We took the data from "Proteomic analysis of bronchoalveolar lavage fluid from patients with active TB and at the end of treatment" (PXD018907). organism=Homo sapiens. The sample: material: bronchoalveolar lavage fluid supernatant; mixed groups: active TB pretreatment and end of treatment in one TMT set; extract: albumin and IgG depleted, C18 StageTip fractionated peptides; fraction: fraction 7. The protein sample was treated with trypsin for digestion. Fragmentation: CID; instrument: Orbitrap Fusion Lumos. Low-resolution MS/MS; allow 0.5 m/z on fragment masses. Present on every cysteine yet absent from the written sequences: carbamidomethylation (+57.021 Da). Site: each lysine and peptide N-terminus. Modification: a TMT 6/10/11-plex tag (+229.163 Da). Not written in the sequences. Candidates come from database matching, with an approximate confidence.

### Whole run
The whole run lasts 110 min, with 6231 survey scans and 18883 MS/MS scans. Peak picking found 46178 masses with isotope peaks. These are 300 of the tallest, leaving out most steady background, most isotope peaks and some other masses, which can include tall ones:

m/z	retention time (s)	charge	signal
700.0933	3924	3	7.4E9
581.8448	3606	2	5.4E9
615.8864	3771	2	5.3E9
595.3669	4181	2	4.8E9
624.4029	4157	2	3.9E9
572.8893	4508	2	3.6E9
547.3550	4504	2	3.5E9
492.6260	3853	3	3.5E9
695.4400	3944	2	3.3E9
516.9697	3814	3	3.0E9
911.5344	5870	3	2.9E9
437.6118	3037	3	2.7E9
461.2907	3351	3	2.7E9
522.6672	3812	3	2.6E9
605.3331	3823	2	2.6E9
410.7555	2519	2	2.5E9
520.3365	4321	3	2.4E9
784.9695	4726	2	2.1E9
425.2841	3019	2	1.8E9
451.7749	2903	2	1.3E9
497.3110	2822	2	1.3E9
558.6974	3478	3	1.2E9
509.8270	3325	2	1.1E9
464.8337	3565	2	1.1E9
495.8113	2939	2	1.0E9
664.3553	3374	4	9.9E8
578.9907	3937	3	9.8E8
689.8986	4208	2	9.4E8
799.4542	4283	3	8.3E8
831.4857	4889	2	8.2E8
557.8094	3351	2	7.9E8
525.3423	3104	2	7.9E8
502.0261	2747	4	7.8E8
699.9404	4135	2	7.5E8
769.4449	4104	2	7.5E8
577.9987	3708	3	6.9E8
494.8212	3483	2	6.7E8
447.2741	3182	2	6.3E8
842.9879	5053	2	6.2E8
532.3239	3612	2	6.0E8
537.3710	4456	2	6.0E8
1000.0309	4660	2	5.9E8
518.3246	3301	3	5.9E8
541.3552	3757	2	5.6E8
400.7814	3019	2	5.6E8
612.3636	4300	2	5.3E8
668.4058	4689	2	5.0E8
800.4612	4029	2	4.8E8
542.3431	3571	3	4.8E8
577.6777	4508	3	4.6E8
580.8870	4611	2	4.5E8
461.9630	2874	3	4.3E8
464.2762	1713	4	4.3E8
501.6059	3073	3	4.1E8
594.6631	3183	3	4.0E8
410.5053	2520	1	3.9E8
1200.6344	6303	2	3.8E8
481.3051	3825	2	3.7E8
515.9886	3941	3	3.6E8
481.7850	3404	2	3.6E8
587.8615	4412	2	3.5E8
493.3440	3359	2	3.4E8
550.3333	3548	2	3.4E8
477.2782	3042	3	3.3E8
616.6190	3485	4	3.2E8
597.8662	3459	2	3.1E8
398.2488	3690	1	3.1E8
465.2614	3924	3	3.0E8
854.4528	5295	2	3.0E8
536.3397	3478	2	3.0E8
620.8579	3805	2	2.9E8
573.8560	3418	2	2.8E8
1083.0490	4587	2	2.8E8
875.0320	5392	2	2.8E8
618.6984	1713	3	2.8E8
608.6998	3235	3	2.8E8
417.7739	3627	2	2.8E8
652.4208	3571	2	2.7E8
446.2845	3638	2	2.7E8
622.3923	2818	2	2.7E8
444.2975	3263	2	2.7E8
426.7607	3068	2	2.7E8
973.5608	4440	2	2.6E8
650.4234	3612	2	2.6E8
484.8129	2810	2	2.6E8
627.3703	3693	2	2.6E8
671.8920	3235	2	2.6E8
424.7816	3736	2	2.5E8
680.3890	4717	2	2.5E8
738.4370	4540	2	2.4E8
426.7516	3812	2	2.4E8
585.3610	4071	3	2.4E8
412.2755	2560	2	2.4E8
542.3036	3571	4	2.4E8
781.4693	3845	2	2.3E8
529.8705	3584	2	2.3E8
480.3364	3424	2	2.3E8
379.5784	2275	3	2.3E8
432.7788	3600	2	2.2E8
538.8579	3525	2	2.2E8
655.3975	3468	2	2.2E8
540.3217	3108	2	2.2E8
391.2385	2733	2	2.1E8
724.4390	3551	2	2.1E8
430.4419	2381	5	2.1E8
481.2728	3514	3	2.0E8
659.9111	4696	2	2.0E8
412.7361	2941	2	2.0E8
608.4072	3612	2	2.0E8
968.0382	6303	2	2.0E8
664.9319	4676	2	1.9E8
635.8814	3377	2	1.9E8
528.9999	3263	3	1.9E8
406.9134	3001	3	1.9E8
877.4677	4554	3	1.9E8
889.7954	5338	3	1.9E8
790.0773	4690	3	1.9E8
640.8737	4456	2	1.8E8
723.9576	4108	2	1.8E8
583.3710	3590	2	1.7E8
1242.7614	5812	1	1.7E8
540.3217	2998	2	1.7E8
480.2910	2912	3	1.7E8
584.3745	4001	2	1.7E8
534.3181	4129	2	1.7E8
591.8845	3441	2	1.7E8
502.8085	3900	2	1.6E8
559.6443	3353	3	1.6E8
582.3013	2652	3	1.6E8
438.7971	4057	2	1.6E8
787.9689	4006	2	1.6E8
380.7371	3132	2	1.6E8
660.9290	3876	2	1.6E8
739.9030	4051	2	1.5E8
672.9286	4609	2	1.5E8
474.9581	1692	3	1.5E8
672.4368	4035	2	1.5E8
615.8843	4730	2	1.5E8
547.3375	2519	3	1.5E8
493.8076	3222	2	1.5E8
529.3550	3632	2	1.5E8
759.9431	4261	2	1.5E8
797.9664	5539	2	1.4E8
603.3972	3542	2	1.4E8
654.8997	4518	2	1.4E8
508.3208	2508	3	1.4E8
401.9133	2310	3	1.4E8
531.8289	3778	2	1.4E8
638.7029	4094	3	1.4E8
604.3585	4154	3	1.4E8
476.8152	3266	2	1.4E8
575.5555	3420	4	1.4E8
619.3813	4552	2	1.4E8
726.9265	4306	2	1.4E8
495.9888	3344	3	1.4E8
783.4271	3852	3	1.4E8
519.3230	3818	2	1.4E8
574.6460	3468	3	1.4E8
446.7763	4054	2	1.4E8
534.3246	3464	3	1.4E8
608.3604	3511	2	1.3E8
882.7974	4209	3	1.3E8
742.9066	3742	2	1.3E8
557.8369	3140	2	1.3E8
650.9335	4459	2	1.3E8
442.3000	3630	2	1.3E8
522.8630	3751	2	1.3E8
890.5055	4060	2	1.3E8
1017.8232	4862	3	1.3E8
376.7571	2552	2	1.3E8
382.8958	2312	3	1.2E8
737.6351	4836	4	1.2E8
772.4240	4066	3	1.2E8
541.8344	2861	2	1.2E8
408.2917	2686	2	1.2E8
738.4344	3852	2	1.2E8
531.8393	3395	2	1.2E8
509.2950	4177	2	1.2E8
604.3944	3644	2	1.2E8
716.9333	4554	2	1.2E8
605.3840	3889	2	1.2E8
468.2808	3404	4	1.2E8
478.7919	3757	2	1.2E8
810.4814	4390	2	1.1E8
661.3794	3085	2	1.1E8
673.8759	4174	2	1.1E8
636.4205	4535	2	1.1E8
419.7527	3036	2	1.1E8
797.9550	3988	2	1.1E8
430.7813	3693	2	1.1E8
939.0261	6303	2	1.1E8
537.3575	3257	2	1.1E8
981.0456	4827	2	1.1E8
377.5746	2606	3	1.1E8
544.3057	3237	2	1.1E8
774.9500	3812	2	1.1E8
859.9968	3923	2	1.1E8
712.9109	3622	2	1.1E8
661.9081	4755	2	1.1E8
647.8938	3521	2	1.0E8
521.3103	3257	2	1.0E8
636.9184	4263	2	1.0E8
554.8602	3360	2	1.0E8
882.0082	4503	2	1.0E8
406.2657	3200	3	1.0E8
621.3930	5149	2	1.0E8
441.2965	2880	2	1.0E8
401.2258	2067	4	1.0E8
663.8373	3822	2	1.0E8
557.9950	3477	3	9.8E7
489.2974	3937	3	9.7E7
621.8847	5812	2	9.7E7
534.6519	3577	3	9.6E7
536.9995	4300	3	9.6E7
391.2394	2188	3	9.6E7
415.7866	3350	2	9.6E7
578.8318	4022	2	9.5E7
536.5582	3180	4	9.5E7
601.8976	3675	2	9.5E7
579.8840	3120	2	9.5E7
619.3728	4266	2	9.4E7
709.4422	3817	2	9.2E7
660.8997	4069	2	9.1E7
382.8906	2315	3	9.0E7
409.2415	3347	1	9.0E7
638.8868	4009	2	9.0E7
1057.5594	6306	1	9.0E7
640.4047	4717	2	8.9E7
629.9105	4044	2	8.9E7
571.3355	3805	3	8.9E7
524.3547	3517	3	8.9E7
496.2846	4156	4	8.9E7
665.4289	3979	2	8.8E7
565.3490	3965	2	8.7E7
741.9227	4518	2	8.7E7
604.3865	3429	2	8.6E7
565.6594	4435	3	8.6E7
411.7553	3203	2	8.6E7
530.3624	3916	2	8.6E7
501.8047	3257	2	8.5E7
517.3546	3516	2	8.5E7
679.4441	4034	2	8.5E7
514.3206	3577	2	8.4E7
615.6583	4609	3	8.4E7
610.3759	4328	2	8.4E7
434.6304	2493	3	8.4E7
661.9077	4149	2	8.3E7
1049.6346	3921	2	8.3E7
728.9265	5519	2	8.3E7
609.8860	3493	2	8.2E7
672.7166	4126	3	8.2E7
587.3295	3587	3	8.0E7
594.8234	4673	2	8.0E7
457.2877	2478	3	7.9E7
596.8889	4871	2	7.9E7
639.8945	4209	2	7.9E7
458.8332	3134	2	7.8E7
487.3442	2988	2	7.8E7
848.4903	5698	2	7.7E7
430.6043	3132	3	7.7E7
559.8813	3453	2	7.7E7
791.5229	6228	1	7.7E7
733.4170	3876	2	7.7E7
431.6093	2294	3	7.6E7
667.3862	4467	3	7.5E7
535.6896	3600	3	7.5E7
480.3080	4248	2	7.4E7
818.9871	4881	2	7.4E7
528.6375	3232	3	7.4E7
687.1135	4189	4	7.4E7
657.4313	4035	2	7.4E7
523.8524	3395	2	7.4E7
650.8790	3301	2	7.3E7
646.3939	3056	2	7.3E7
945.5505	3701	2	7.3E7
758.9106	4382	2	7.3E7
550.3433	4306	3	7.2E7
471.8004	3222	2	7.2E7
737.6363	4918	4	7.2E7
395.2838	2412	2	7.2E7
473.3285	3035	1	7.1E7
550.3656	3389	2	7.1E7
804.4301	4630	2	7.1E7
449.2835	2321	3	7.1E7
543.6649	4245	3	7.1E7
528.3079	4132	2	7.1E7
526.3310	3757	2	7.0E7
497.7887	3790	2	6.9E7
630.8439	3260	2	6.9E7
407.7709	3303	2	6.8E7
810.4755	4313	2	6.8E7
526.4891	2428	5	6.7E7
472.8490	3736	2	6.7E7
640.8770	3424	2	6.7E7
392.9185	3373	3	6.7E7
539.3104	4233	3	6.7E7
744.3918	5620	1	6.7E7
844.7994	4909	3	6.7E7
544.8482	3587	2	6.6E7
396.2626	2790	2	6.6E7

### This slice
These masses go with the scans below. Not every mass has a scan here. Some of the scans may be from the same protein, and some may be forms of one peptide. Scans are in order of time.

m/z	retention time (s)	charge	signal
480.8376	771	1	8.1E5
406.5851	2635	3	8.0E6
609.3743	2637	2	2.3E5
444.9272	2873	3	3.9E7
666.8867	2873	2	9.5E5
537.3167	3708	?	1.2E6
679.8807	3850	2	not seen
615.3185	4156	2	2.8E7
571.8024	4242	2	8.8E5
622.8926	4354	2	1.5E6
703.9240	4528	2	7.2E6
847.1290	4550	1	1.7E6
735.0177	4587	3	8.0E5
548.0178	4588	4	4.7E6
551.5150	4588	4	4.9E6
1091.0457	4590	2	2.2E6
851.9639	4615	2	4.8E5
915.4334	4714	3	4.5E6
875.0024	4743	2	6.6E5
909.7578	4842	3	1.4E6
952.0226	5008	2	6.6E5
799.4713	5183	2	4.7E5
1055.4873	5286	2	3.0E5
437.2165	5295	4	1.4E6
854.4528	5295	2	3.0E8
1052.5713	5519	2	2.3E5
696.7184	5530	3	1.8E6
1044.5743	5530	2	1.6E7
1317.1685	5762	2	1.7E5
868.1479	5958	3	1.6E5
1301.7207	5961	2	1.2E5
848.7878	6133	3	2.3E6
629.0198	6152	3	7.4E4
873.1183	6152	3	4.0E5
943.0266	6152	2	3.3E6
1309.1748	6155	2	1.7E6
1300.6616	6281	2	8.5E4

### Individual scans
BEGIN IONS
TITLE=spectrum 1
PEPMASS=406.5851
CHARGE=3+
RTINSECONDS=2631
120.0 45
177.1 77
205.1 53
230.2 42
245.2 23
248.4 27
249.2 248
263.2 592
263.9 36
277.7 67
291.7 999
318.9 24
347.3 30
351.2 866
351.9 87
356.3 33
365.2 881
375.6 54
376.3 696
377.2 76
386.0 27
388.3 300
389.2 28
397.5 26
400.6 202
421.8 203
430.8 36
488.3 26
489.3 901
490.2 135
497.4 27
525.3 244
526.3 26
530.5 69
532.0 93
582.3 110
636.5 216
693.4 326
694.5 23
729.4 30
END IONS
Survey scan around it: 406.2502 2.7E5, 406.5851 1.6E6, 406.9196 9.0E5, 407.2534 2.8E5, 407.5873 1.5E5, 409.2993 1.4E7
Peak identities:
- 120.0: Imm-F
- 245.2: y2^2
- 263.2: b3^2
- 291.7: b4^2
- 318.9: y3^2
- 347.3: y4^2
- 365.2: b5^2
- 376.3: y1
- 377.2: y1 isotope
- 388.3: b2
- 389.2: b2 isotope
- 400.6: parent-H2O^3
- 421.8: b6^2
- 489.3: y2
- 490.2: y2 isotope
- 525.3: b3
- 526.3: b3 isotope
- 582.3: b4
- 636.5: y3
- 693.4: y4
- 694.5: y4 isotope
- 729.4: b5
Peptide matches:
  SAHGFLK: 0.99

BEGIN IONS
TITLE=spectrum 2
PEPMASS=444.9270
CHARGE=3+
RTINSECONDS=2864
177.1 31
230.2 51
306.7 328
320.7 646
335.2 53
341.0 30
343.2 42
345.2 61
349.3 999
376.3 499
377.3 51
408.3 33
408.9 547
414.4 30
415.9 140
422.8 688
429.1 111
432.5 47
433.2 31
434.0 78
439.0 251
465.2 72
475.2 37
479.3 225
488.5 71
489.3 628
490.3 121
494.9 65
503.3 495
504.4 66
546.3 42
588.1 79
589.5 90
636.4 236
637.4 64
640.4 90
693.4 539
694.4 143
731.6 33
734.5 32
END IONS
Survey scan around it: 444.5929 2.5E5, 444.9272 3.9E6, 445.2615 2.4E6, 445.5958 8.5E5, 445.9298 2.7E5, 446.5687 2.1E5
Compared with scan 1, this peptide measures about 115.03 Da heavier. Recurring here: scan 1's y1, y2, y3 and y4. Shifted by that mass, divided by the ion's charge: scan 1's b2 to 503.3 (b3 here), b3 to 640.4 (b4 here), b3^2 to 320.7 (b4^2 here), b4^2 to 349.3 (b5^2 here), b5^2 to 422.8 (b6^2 here).
Peak identities:
- 320.7: b4^2
- 345.2: b1
- 349.3: b5^2
- 376.3: y1
- 377.3: y1 isotope
- 415.9: y5^2
- 422.8: b6^2
- 439.0: parent-H2O^3
- 475.2: a3
- 479.3: b7^2
- 489.3: y2
- 490.3: y2 isotope
- 494.9: y7^2
- 503.3: b3
- 504.4: b3 isotope
- 636.4: y3
- 637.4: y3 isotope
- 640.4: b4
- 693.4: y4
- 694.4: y4 isotope
Peptide matches:
  DSAHGFLK: 0.99

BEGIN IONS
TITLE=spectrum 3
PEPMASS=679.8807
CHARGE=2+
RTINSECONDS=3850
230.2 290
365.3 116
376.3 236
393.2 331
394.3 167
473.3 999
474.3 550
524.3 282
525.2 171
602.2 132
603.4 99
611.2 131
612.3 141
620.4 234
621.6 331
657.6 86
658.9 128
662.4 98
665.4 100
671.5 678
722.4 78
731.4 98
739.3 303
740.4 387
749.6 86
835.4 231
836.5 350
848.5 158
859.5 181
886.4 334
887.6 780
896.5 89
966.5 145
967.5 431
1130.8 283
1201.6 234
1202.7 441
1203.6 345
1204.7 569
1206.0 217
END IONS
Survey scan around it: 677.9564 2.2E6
Peak identities:
- 365.3: a1
- 376.3: y1
- 393.2: b1
- 473.3: y2
- 524.3: b2
- 611.2: b3
- 620.4: y3
- 722.4: b4-NH3
- 731.4: y4-NH3
- 739.3: b4
- 835.4: y5
- 886.4: b5
- 966.5: y6
Peptide matches:
  YMSQFPK: 0.99

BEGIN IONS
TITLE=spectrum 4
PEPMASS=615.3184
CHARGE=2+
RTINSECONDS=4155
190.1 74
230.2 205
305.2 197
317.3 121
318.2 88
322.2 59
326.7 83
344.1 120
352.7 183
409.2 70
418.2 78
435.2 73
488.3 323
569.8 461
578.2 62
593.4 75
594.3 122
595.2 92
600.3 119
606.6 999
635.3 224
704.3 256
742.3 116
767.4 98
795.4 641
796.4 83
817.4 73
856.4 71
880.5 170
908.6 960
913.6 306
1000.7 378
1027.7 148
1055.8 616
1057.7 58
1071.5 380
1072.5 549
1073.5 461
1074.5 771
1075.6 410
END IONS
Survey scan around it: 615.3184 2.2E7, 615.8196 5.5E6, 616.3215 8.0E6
Peak identities:
- 305.2: y2-NH3
- 317.3: b1
- 322.2: y2
- 418.2: y3-NH3
- 435.2: y3
- 488.3: b3
- 578.2: y4-NH3
- 606.6: parent-H2O^2
- 635.3: b4
- 742.3: y5
- 767.4: a5
- 795.4: b5
- 796.4: b5 isotope
- 856.4: y6
- 880.5: a6
- 908.6: b6
- 913.6: y7
- 1055.8: b7
Peptide matches:
  SGNFCLFR: 0.99

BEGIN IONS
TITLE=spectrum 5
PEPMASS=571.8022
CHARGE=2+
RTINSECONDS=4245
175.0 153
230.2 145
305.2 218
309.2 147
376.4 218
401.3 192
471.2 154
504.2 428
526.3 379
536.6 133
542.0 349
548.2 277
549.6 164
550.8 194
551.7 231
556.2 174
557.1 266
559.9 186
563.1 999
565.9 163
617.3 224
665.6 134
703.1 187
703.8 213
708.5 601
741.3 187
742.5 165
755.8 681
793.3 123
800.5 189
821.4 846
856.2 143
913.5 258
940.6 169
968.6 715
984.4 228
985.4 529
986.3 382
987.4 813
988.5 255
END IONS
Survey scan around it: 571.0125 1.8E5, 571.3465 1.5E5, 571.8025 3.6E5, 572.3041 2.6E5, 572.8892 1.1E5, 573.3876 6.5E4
Compared with scan 4, the neutral mass is about 87.03 Da lighter. The peaks in common include scan 4's y6. Moved by the same mass: that scan's b3 to 401.3 (b2 here), b4 to 548.2 (b3 here), b5 to 708.5 (b4 here), b6 to 821.4 (b5 here), b7 to 968.6 (b6 here).
Peak identities:
- 175.0: y1
- 305.2: y2-NH3
- 401.3: b2
- 548.2: b3
- 563.1: parent-H2O^2
- 708.5: b4
- 821.4: b5
- 856.2: y6
- 968.6: b6
Peptide matches:
  GNFCLFR: 0.99

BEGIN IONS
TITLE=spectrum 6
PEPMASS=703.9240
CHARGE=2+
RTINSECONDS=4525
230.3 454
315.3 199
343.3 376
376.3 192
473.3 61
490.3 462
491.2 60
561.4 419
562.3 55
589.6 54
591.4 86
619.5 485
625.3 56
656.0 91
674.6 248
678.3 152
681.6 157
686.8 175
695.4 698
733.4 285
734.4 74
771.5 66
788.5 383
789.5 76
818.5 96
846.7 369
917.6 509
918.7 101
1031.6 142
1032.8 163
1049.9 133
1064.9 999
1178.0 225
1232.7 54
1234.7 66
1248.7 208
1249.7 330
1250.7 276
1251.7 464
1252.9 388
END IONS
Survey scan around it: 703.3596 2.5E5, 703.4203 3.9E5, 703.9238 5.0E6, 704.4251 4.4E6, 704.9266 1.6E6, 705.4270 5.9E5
Peak identities:
- 315.3: a1
- 343.3: b1
- 376.3: y1
- 490.3: y2 or b2
- 561.4: y3
- 562.3: y3 isotope
- 591.4: a3
- 619.5: b3
- 674.6: y4
- 695.4: parent-H2O^2
- 733.4: b4
- 734.4: b4 isotope
- 771.5: y5-NH3
- 788.5: y5
- 789.5: y5 isotope
- 818.5: a5
- 917.6: y6
- 918.7: y6 isotope
- 1031.6: b7
Peptide matches:
  IFENLANK: 0.99

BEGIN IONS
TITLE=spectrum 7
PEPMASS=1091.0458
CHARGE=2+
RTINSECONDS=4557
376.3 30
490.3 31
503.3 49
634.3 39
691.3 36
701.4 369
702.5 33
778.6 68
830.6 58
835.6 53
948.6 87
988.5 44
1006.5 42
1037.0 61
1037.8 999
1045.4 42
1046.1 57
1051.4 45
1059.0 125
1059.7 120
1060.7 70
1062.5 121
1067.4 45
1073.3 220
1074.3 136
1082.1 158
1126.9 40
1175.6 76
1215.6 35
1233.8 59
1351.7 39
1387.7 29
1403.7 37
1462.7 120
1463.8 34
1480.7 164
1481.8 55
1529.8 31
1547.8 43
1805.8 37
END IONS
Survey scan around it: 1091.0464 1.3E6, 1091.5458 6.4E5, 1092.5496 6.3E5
Peak identities: nothing assigned
Peptide matches: unidentified

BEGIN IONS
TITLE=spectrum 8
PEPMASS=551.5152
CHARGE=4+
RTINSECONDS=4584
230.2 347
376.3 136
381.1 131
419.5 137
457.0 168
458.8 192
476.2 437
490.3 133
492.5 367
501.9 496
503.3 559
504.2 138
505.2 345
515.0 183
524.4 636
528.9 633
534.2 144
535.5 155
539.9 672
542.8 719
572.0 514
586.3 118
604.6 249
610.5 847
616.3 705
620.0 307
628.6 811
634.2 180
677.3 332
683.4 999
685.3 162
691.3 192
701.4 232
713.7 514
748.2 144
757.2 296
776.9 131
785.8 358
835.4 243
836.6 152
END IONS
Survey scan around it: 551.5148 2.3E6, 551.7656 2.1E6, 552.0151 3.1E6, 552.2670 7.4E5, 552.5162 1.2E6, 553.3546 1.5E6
Peak identities:
- 376.3: y1
- 490.3: y2
- 503.3: b2
- 504.2: b2 isotope
- 515.0: y6^2
- 586.3: y3-H2O
- 616.3: b3-H2O
- 628.6: y8^2
- 634.2: b3
- 683.4: y4-H2O
- 691.3: b4
- 701.4: y4
- 713.7: y10^2
- 757.2: y11^2
- 785.8: y12^2
- 835.4: b6
Peptide matches:
  LCMGSGLNLCEPNNK, carrying a calcium ion in place of two protons (+37.947 Da) at an undetermined site: 0.90

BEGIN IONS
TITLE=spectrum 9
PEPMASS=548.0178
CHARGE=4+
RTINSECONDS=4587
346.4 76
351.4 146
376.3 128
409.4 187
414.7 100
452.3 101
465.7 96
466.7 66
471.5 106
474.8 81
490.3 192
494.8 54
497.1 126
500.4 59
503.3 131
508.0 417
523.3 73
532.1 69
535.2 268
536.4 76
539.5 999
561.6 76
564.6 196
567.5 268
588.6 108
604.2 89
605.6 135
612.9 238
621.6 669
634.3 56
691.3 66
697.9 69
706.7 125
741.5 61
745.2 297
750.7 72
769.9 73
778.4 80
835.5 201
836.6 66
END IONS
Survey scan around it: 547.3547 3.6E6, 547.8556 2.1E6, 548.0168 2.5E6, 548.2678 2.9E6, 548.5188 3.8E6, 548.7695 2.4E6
Relative to scan 8, this peptide measures about 13.99 Da lighter. Shared peaks include scan 8's b2, b3, b4, b6, y1 and y2. Shifted by that mass, divided by the ion's charge: scan 8's y6^2 to 508.0, y8^2 to 621.6, y10^2 to 706.7.
Peak identities:
- 351.4: y4^2
- 376.3: y1
- 465.7: b7-H2O^2
- 474.8: b7^2
- 490.3: y2
- 503.3: b2
- 508.0: y6^2
- 564.6: y7^2
- 588.6: b9^2
- 621.6: y8^2
- 634.3: b3
- 691.3: b4
- 706.7: y10^2
- 778.4: b5 or y12^2
- 835.5: b6
- 836.6: b6 isotope
Peptide matches:
  LCMGSGLNLCEPNNK plus an aluminium ion in place of three protons (+23.958 Da), site not determined: 0.90

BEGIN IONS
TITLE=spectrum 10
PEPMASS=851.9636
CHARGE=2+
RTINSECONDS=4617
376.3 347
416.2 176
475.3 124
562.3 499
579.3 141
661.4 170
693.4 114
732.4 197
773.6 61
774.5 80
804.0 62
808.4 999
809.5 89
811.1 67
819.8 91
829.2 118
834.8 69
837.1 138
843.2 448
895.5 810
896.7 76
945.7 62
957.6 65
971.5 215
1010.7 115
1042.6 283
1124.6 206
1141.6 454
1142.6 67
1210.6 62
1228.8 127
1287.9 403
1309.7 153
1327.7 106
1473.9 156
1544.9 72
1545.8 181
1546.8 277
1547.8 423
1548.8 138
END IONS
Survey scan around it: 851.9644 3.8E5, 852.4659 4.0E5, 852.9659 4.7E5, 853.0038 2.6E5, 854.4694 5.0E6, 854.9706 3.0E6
Peak identities:
- 376.3: y1
- 416.2: b1
- 475.3: y2
- 562.3: y3
- 579.3: b2
- 661.4: y4
- 693.4: b3
- 732.4: y5
- 808.4: b4
- 809.5: b4 isotope
- 843.2: parent-H2O^2
- 895.5: y6
- 896.7: y6 isotope
- 971.5: b5
- 1010.7: y7
- 1042.6: b6
- 1124.6: y8
- 1141.6: b7
- 1142.6: b7 isotope
- 1210.6: b8-H2O
- 1228.8: b8
- 1287.9: y9
- 1309.7: b9-H2O
- 1327.7: b9
Peptide matches:
  WYNDYAVSVK: 0.99

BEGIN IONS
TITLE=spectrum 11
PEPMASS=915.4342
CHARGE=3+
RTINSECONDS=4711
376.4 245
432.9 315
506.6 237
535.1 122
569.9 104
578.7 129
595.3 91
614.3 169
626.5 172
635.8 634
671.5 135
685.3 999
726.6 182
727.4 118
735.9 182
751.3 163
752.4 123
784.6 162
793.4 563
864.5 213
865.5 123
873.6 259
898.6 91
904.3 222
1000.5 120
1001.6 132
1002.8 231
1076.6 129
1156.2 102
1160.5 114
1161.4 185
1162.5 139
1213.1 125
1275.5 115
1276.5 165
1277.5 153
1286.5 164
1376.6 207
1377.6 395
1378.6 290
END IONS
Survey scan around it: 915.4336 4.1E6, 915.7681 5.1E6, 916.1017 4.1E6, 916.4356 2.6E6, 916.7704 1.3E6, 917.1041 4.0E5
Peak identities:
- 376.4: b4^2
- 432.9: b5^2
- 506.6: b6^2
- 535.1: b7^2
- 595.3: y4
- 614.3: b3
- 635.8: b9^2
- 685.3: b10^2
- 726.6: b11-H2O^2
- 735.9: b11^2
- 751.3: b4
- 864.5: b5
- 865.5: b5 isotope
- 1000.5: y8
- 1160.5: y9
- 1275.5: y10
- 1376.6: y11
Peptide matches:
  QQQHLFGSNVTDCSGNFCLFR: 0.99

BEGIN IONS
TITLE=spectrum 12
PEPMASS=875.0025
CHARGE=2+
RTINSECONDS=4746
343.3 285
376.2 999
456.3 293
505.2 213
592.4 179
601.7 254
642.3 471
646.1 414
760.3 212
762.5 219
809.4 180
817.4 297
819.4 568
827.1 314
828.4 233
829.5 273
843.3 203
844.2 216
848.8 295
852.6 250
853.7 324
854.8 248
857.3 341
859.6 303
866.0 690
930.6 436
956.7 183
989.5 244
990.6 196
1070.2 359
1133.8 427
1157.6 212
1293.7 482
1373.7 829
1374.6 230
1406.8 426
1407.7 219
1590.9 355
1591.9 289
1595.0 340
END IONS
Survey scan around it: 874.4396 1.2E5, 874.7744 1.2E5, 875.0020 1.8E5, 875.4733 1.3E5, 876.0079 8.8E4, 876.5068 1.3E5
Peak identities:
- 343.3: b1
- 376.2: y1
- 456.3: b2
- 592.4: y3
- 760.3: b5
- 762.5: y5
- 817.4: b6
- 819.4: y6
- 866.0: parent-H2O^2
- 930.6: b7
- 989.5: y8
- 990.6: y8 isotope
- 1133.8: y10
- 1157.6: b10
- 1293.7: y11
- 1373.7: b12
- 1374.6: b12 isotope
- 1406.8: y12
- 1407.7: y12 isotope
Peptide matches:
  IICGSGLGGLTDK: 0.99

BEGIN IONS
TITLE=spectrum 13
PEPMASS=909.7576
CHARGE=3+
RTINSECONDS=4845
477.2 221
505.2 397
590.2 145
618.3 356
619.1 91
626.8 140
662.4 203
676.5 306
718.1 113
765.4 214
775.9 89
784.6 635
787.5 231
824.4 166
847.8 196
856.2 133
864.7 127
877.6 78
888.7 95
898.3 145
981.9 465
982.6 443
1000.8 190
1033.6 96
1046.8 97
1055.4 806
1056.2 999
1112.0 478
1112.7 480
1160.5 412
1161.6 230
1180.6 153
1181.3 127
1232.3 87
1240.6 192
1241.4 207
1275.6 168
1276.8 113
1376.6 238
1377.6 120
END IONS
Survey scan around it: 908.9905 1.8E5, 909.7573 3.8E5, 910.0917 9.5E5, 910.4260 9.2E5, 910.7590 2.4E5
Peak identities: nothing assigned
Peptide matches: unidentified

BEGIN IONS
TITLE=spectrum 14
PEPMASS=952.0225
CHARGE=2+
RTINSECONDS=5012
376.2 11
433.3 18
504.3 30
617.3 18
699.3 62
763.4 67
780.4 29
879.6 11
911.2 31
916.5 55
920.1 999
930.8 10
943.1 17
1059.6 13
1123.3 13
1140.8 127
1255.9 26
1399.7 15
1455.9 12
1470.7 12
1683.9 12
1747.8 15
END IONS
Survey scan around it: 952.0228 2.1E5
Peak identities:
- 376.2: y1
- 433.3: y2
- 504.3: y3
- 617.3: y4
- 763.4: b5
- 780.4: y5
- 879.6: y6
- 1140.8: y9
- 1399.7: b11
- 1470.7: b12
Peptide matches:
  AM[Oxidation]SLDGGFVYIAGK: 0.99

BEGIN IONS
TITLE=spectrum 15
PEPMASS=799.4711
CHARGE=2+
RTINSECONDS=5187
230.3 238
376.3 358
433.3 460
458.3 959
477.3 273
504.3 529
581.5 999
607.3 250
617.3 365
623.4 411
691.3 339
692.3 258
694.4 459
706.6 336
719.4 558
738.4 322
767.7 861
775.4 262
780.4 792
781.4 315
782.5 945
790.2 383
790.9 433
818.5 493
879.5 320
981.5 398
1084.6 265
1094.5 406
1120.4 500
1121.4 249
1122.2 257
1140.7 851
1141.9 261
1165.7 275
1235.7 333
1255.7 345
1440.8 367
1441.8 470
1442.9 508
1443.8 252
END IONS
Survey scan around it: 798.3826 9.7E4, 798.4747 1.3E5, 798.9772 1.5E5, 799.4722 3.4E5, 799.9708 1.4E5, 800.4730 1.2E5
Relative to scan 14, this peptide measures about 305.10 Da lighter. The peaks in common include scan 14's y1, y2, y3, y4, y5, y6 and y9. Shifted by that mass: that scan's b5 to 458.3 (b2 here), b11 to 1094.5 (b8 here), b12 to 1165.7 (b9 here).
Peak identities:
- 376.3: y1
- 433.3: y2
- 458.3: b2
- 504.3: y3
- 617.3: y4
- 719.4: b5
- 780.4: y5
- 781.4: y5 isotope
- 790.2: parent-H2O^2
- 818.5: b6
- 879.5: y6
- 981.5: b7
- 1094.5: b8
- 1140.7: y9
- 1165.7: b9
- 1255.7: y10
Peptide matches:
  LDGGFVYIAGK: 0.99

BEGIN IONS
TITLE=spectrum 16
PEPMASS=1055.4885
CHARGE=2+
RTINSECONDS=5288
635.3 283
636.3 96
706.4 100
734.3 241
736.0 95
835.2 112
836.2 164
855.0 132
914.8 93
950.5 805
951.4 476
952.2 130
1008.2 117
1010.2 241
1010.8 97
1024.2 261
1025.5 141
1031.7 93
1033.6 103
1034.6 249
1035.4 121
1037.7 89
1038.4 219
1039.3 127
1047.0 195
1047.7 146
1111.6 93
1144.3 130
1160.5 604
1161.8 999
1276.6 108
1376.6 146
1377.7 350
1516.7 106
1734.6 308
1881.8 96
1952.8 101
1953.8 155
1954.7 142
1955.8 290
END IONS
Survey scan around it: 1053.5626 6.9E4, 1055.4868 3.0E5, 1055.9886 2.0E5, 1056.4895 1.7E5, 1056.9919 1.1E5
Peak identities:
- 635.3: b4
- 636.3: b4 isotope
- 706.4: a5
- 734.3: b5
- 950.5: b7
- 951.4: b7 isotope
- 1160.5: y9
- 1376.6: y11
Peptide matches:
  FGSNVTDCSGNFCLFR: 0.75

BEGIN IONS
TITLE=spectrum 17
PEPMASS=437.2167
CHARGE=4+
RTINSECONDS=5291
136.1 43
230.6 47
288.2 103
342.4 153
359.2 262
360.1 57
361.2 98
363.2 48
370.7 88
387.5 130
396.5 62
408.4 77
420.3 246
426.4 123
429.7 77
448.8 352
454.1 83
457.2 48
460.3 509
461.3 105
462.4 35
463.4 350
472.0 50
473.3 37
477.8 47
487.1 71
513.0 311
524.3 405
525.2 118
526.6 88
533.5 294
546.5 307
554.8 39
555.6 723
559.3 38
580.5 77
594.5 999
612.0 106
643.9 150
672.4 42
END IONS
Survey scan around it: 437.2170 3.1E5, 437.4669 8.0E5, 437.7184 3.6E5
Peak identities:
- 136.1: Imm-Y
- 230.6: y4^2
- 288.2: y2
- 359.2: y3
- 360.1: y3 isotope
- 361.2: b1
- 460.3: y4
- 461.3: y4 isotope
- 513.0: b6^2
- 524.3: b2
- 525.2: b2 isotope
- 526.6: y8^2
- 555.6: y9^2
- 559.3: y5
- 594.5: b7^2
- 612.0: y10^2
- 643.9: b8^2
Peptide matches:
  MYLGYEYVTAIR plus a calcium ion in place of two protons (+37.947 Da), site not determined: 0.90

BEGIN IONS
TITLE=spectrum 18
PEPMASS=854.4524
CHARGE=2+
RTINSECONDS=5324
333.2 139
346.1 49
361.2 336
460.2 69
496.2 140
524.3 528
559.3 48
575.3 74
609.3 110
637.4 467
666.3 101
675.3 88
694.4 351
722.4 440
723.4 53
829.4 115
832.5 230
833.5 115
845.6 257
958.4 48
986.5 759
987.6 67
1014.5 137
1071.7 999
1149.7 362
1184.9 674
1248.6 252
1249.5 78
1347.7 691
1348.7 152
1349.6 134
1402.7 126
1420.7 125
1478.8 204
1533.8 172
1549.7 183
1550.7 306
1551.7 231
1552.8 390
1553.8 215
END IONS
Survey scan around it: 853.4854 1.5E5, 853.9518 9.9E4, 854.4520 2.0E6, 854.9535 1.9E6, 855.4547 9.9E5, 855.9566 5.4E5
Compared with scan 17, the neutral mass is about 37.95 Da lighter. Recurring here: scan 17's b1, b2, y4 and y5.
Peak identities:
- 333.2: a1
- 361.2: b1
- 460.2: y4
- 496.2: a2
- 524.3: b2
- 559.3: y5
- 609.3: a3
- 637.4: b3
- 666.3: a4
- 694.4: b4
- 722.4: y6
- 723.4: y6 isotope
- 829.4: a5
- 845.6: parent-H2O^2
- 958.4: a6
- 986.5: b6
- 987.6: b6 isotope
- 1014.5: y8
- 1071.7: y9
- 1149.7: b7
- 1248.6: b8
- 1249.5: b8 isotope
- 1347.7: y11
- 1348.7: y11 isotope
- 1402.7: b10-H2O
- 1420.7: b10
- 1533.8: b11
Peptide matches:
  MYLGYEYVTAIR: 0.99

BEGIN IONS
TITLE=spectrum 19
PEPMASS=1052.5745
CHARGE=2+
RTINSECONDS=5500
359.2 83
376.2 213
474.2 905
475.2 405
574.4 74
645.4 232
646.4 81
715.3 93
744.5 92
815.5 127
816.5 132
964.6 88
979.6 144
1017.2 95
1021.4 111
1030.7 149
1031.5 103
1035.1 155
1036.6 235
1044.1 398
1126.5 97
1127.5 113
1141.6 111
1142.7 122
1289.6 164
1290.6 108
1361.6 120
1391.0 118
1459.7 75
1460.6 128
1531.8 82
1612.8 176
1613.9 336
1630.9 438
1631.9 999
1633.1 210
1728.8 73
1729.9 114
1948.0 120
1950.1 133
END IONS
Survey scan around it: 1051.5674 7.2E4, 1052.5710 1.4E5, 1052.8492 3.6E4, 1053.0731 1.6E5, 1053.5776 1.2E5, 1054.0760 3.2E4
Peak identities:
- 359.2: b1 or y1-NH3
- 376.2: y1
- 474.2: b2
- 574.4: y3
- 645.4: y4
- 646.4: y4 isotope
- 715.3: b4
- 744.5: y5
- 815.5: y6
- 1126.5: b7
- 1141.6: y8
- 1289.6: b8
- 1290.6: b8 isotope
- 1459.7: b10
- 1612.8: y12-H2O or b12-NH3
- 1613.9: y12-NH3
- 1630.9: y12
Peptide matches:
  EDP[Oxidation]QTFYYAVAVVK: 0.75

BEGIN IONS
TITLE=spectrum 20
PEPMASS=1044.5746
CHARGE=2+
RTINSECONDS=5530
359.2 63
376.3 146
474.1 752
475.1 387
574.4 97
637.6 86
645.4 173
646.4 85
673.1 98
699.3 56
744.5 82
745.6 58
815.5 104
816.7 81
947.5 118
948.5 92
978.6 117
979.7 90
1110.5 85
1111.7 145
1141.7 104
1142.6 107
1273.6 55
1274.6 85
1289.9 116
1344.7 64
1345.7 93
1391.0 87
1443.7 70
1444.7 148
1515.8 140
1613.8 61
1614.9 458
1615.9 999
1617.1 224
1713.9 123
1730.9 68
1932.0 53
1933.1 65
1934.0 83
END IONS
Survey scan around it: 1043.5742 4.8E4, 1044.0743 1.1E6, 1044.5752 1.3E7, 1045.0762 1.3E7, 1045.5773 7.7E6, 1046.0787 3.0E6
Peak identities:
- 376.3: y1
- 474.1: b2
- 574.4: y3
- 645.4: y4
- 646.4: y4 isotope
- 699.3: b4
- 744.5: y5
- 815.5: y6
- 947.5: b6
- 978.6: y7
- 979.7: y7 isotope
- 1110.5: b7
- 1141.7: y8
- 1273.6: b8
- 1344.7: b9
- 1443.7: b10
- 1613.8: b12
- 1614.9: y12
Peptide matches:
  EDPQTFYYAVAVVK: 0.99

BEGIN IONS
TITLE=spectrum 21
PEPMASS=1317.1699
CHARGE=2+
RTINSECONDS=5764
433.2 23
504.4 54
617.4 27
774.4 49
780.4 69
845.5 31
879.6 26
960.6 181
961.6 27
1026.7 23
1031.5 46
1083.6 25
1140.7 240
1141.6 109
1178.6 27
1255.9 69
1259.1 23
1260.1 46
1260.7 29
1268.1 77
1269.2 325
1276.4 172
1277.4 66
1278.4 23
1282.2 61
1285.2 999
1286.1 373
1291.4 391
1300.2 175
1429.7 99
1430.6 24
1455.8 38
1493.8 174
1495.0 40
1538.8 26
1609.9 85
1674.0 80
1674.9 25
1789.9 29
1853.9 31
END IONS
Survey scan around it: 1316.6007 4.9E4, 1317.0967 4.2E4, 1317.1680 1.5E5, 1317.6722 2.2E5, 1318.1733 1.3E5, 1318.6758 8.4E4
Compared with scan 14, the neutral mass is about 730.29 Da heavier. Recurring here: scan 14's y2, y3, y5, y6 and y9. Moved by the same mass: that scan's b5 to 1493.8 (b12 here).
Peak identities:
- 433.2: y2
- 504.4: y3
- 774.4: b5
- 780.4: y5
- 845.5: b6
- 879.6: y6
- 960.6: b7
- 961.6: b7 isotope
- 1026.7: y7
- 1031.5: b8
- 1083.6: y8
- 1140.7: y9
- 1141.6: y9 isotope
- 1178.6: b9
- 1255.9: y10
- 1455.8: y12
- 1493.8: b12
- 1674.0: y14
- 1674.9: y14 isotope
- 1853.9: b16
Peptide matches:
  IMNGEADAM[Oxidation]SLDGGFVYIAGK: 0.99

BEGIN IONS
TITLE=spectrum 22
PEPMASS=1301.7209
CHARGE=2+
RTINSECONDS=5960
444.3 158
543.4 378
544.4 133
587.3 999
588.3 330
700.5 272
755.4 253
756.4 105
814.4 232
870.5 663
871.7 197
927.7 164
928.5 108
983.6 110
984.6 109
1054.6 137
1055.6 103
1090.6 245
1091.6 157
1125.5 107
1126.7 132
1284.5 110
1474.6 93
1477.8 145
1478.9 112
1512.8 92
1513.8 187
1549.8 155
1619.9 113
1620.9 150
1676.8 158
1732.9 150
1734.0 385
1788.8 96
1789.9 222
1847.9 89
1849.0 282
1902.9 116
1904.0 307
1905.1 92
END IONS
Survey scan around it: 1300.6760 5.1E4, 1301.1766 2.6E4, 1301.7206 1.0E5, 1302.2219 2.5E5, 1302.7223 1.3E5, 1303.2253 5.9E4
Peak identities:
- 444.3: b2
- 543.4: b3
- 544.4: b3 isotope
- 587.3: y3
- 588.3: y3 isotope
- 700.5: y4
- 755.4: b5
- 756.4: b5 isotope
- 814.4: y5
- 870.5: b6
- 871.7: b6 isotope
- 927.7: y6
- 928.5: y6 isotope
- 983.6: b7
- 1054.6: b8
- 1055.6: b8 isotope
- 1090.6: y7
- 1091.6: y7 isotope
- 1125.5: b9
- 1477.8: y10
- 1478.9: y10 isotope
- 1512.8: b12
- 1619.9: y12
- 1732.9: y13
- 1788.8: b14
- 1847.9: y14
- 1902.9: b15
Peptide matches:
  LTVPDDIAANCIYLNIPNK: 0.99

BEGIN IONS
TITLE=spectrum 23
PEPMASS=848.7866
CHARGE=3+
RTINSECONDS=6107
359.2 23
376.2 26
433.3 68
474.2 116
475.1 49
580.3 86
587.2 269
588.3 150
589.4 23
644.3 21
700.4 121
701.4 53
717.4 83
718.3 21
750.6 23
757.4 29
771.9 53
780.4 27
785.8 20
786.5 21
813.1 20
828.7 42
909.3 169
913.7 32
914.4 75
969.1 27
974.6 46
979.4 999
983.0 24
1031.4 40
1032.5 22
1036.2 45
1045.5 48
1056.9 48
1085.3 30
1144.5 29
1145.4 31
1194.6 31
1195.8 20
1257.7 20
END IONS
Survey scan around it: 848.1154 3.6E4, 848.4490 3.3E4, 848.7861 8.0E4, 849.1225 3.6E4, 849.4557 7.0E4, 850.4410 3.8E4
Peak identities:
- 376.2: y1
- 433.3: y2
- 474.2: b2
- 475.1: b2 isotope
- 580.3: y3
- 587.2: b3 or y8^2
- 644.3: y9^2
- 700.4: b4
- 701.4: b4 isotope
- 717.4: y4
- 718.3: y4 isotope
- 757.4: y11^2
- 974.6: y6
- 979.4: y14^2
- 983.0: b14^2
- 1031.4: b6
- 1032.5: b6 isotope
- 1036.2: y15^2
- 1045.5: y7
- 1144.5: b7
- 1257.7: b8
Peptide matches:
  EDLIW[Oxidation]ELLNQAQEHFGK: 0.75

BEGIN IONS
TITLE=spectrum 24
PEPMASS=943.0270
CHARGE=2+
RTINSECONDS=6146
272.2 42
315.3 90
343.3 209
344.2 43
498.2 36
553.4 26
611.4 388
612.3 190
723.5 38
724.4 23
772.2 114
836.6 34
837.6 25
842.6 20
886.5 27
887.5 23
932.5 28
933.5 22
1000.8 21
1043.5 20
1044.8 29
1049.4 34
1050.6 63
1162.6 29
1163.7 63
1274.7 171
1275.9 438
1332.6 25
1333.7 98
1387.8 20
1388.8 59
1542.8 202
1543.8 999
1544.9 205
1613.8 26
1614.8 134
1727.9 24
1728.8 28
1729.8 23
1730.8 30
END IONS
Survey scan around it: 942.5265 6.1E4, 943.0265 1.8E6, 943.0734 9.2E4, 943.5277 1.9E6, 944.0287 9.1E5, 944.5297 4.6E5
Peak identities:
- 272.2: y2
- 315.3: a1
- 343.3: b1
- 498.2: y4
- 553.4: b3
- 611.4: y5
- 612.3: y5 isotope
- 723.5: b5
- 724.4: b5 isotope
- 772.2: y13^2
- 836.6: b6
- 886.5: y7
- 1049.4: y8
- 1162.6: y9
- 1274.7: b9
- 1332.6: y11
- 1387.8: b10
- 1542.8: y13
- 1613.8: b12
Peptide matches:
  IPIGLLYCDLPEPR: 0.99

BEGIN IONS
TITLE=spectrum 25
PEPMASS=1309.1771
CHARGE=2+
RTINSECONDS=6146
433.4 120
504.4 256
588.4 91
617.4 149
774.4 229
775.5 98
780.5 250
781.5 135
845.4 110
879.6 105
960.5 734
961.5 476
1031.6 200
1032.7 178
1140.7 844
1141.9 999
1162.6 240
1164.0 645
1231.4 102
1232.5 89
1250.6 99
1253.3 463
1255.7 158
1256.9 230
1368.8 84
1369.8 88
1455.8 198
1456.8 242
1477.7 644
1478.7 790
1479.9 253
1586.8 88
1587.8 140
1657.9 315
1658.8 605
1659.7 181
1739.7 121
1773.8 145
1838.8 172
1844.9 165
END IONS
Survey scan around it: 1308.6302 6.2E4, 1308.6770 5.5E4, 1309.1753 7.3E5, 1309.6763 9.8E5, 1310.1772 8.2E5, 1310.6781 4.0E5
Relative to scan 21, this peptide measures about 15.99 Da lighter. The peaks in common include that scan's b8, y2, y3, y5, y6, y9, y10 and y12. Moved by the same mass: that scan's b9 to 1162.6, b12 to 1477.7, y14 to 1657.9.
Peak identities:
- 433.4: y2
- 504.4: y3
- 588.4: b3
- 617.4: y4
- 774.4: b5
- 775.5: b5 isotope
- 780.5: y5
- 781.5: y5 isotope
- 845.4: b6
- 879.6: y6
- 960.5: b7
- 961.5: b7 isotope
- 1031.6: b8
- 1140.7: y9
- 1162.6: b9
- 1255.7: y10
- 1368.8: y11
- 1369.8: y11 isotope
- 1455.8: y12
- 1477.7: b12
- 1586.8: y13
- 1657.9: y14
Peptide matches:
  IMNGEADAMSLDGGFVYIAGK: 0.99

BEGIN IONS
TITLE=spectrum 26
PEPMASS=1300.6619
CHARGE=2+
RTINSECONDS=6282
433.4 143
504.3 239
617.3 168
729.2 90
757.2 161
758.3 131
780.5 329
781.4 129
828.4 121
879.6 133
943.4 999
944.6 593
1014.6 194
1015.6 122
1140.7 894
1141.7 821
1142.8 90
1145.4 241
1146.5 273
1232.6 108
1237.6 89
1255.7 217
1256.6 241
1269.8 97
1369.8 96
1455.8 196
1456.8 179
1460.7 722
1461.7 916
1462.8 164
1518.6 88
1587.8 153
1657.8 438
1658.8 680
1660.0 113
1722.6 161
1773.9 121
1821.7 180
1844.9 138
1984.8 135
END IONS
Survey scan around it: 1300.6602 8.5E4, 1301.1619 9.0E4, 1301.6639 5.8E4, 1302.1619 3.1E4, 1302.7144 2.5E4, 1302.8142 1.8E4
Relative to scan 25, this peptide measures about 17.03 Da lighter. Shared peaks include that scan's y3, y4, y5, y6, y9, y10, y12 and y14. Shifted by that mass: scan 25's b5 to 757.2, b6 to 828.4, b7 to 943.4, b8 to 1014.6, b9 to 1145.4.
Peak identities:
- 433.4: y2
- 504.3: y3
- 617.3: y4
- 757.2: b5
- 780.5: y5
- 781.4: y5 isotope
- 828.4: b6
- 879.6: y6
- 943.4: b7
- 1014.6: b8
- 1140.7: y9
- 1145.4: b9
- 1232.6: b10
- 1237.6: y10-H2O
- 1255.7: y10
- 1455.8: y12
- 1456.8: y12 isotope
- 1460.7: b12
- 1657.8: y14
Peptide matches:
  IMN[Ammonia-loss]GEADAMSLDGGFVYIAGK: 0.70

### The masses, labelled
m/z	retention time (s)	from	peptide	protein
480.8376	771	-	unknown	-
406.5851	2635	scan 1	SAHGFLK	TF
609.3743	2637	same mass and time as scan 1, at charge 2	SAHGFLK	TF
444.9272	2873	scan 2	DSAHGFLK	TF
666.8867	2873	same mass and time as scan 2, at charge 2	DSAHGFLK	TF
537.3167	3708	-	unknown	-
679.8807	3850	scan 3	YMSQFPK	GALNT5
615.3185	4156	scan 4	SGNFCLFR	TF
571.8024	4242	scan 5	GNFCLFR	TF
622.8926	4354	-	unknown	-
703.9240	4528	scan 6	IFENLANK	TF
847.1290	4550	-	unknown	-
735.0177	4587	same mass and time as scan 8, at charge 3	LCMGSGLNLCEPNNK plus a calcium ion in place of two protons (+37.947 Da), site not determined	TF
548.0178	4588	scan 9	LCMGSGLNLCEPNNK and an aluminium ion in place of three protons (+23.958 Da), position not fixed by the fragments	TF
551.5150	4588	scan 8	LCMGSGLNLCEPNNK with a calcium ion in place of two protons (+37.947 Da) (unlocalised)	TF
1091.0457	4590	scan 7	unknown	-
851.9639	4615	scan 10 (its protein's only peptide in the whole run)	WYNDYAVSVK	IGHV6-1 (rests on one peptide)
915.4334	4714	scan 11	QQQHLFGSNVTDCSGNFCLFR	TF
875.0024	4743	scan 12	IICGSGLGGLTDK	PNP
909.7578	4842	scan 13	unknown	-
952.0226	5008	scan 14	AM[Oxidation]SLDGGFVYIAGK	TF
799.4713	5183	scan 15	LDGGFVYIAGK	TF
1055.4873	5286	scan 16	FGSNVTDCSGNFCLFR (uncertain)	TF, if the peptide is right
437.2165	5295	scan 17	MYLGYEYVTAIR plus a calcium ion in place of two protons (+37.947 Da), site not determined	TF
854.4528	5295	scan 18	MYLGYEYVTAIR	TF
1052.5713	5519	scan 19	EDP[Oxidation]QTFYYAVAVVK (uncertain)	TF, if the peptide is right
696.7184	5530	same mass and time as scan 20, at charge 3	EDPQTFYYAVAVVK	TF
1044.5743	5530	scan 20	EDPQTFYYAVAVVK	TF
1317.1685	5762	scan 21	IMNGEADAM[Oxidation]SLDGGFVYIAGK	TF
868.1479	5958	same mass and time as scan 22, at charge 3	LTVPDDIAANCIYLNIPNK	DDAH1
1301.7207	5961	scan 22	LTVPDDIAANCIYLNIPNK	DDAH1
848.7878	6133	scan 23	EDLIW[Oxidation]ELLNQAQEHFGK (uncertain)	TF, if the peptide is right
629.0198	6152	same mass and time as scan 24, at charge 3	IPIGLLYCDLPEPR	TF
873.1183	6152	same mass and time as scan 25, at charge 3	IMNGEADAMSLDGGFVYIAGK	TF
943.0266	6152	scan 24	IPIGLLYCDLPEPR	TF
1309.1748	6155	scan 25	IMNGEADAMSLDGGFVYIAGK	TF
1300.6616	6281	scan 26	IMN[Ammonia-loss]GEADAMSLDGGFVYIAGK (uncertain)	TF, if the peptide is right

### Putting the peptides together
- Scans 1, 2, 4, 5, 6, 8, 9, 11, 14, 15, 17, 18, 20, 21, 24 and 25: 13 peptides of Serotransferrin (TF, P02787). These scans cover residues 108-121, 149-162, 229-236, 316-323, 332-343, 400-420, 516-530 and 622-642 of its 698 residues. Scans 16, 19, 23 and 26 may belong here too.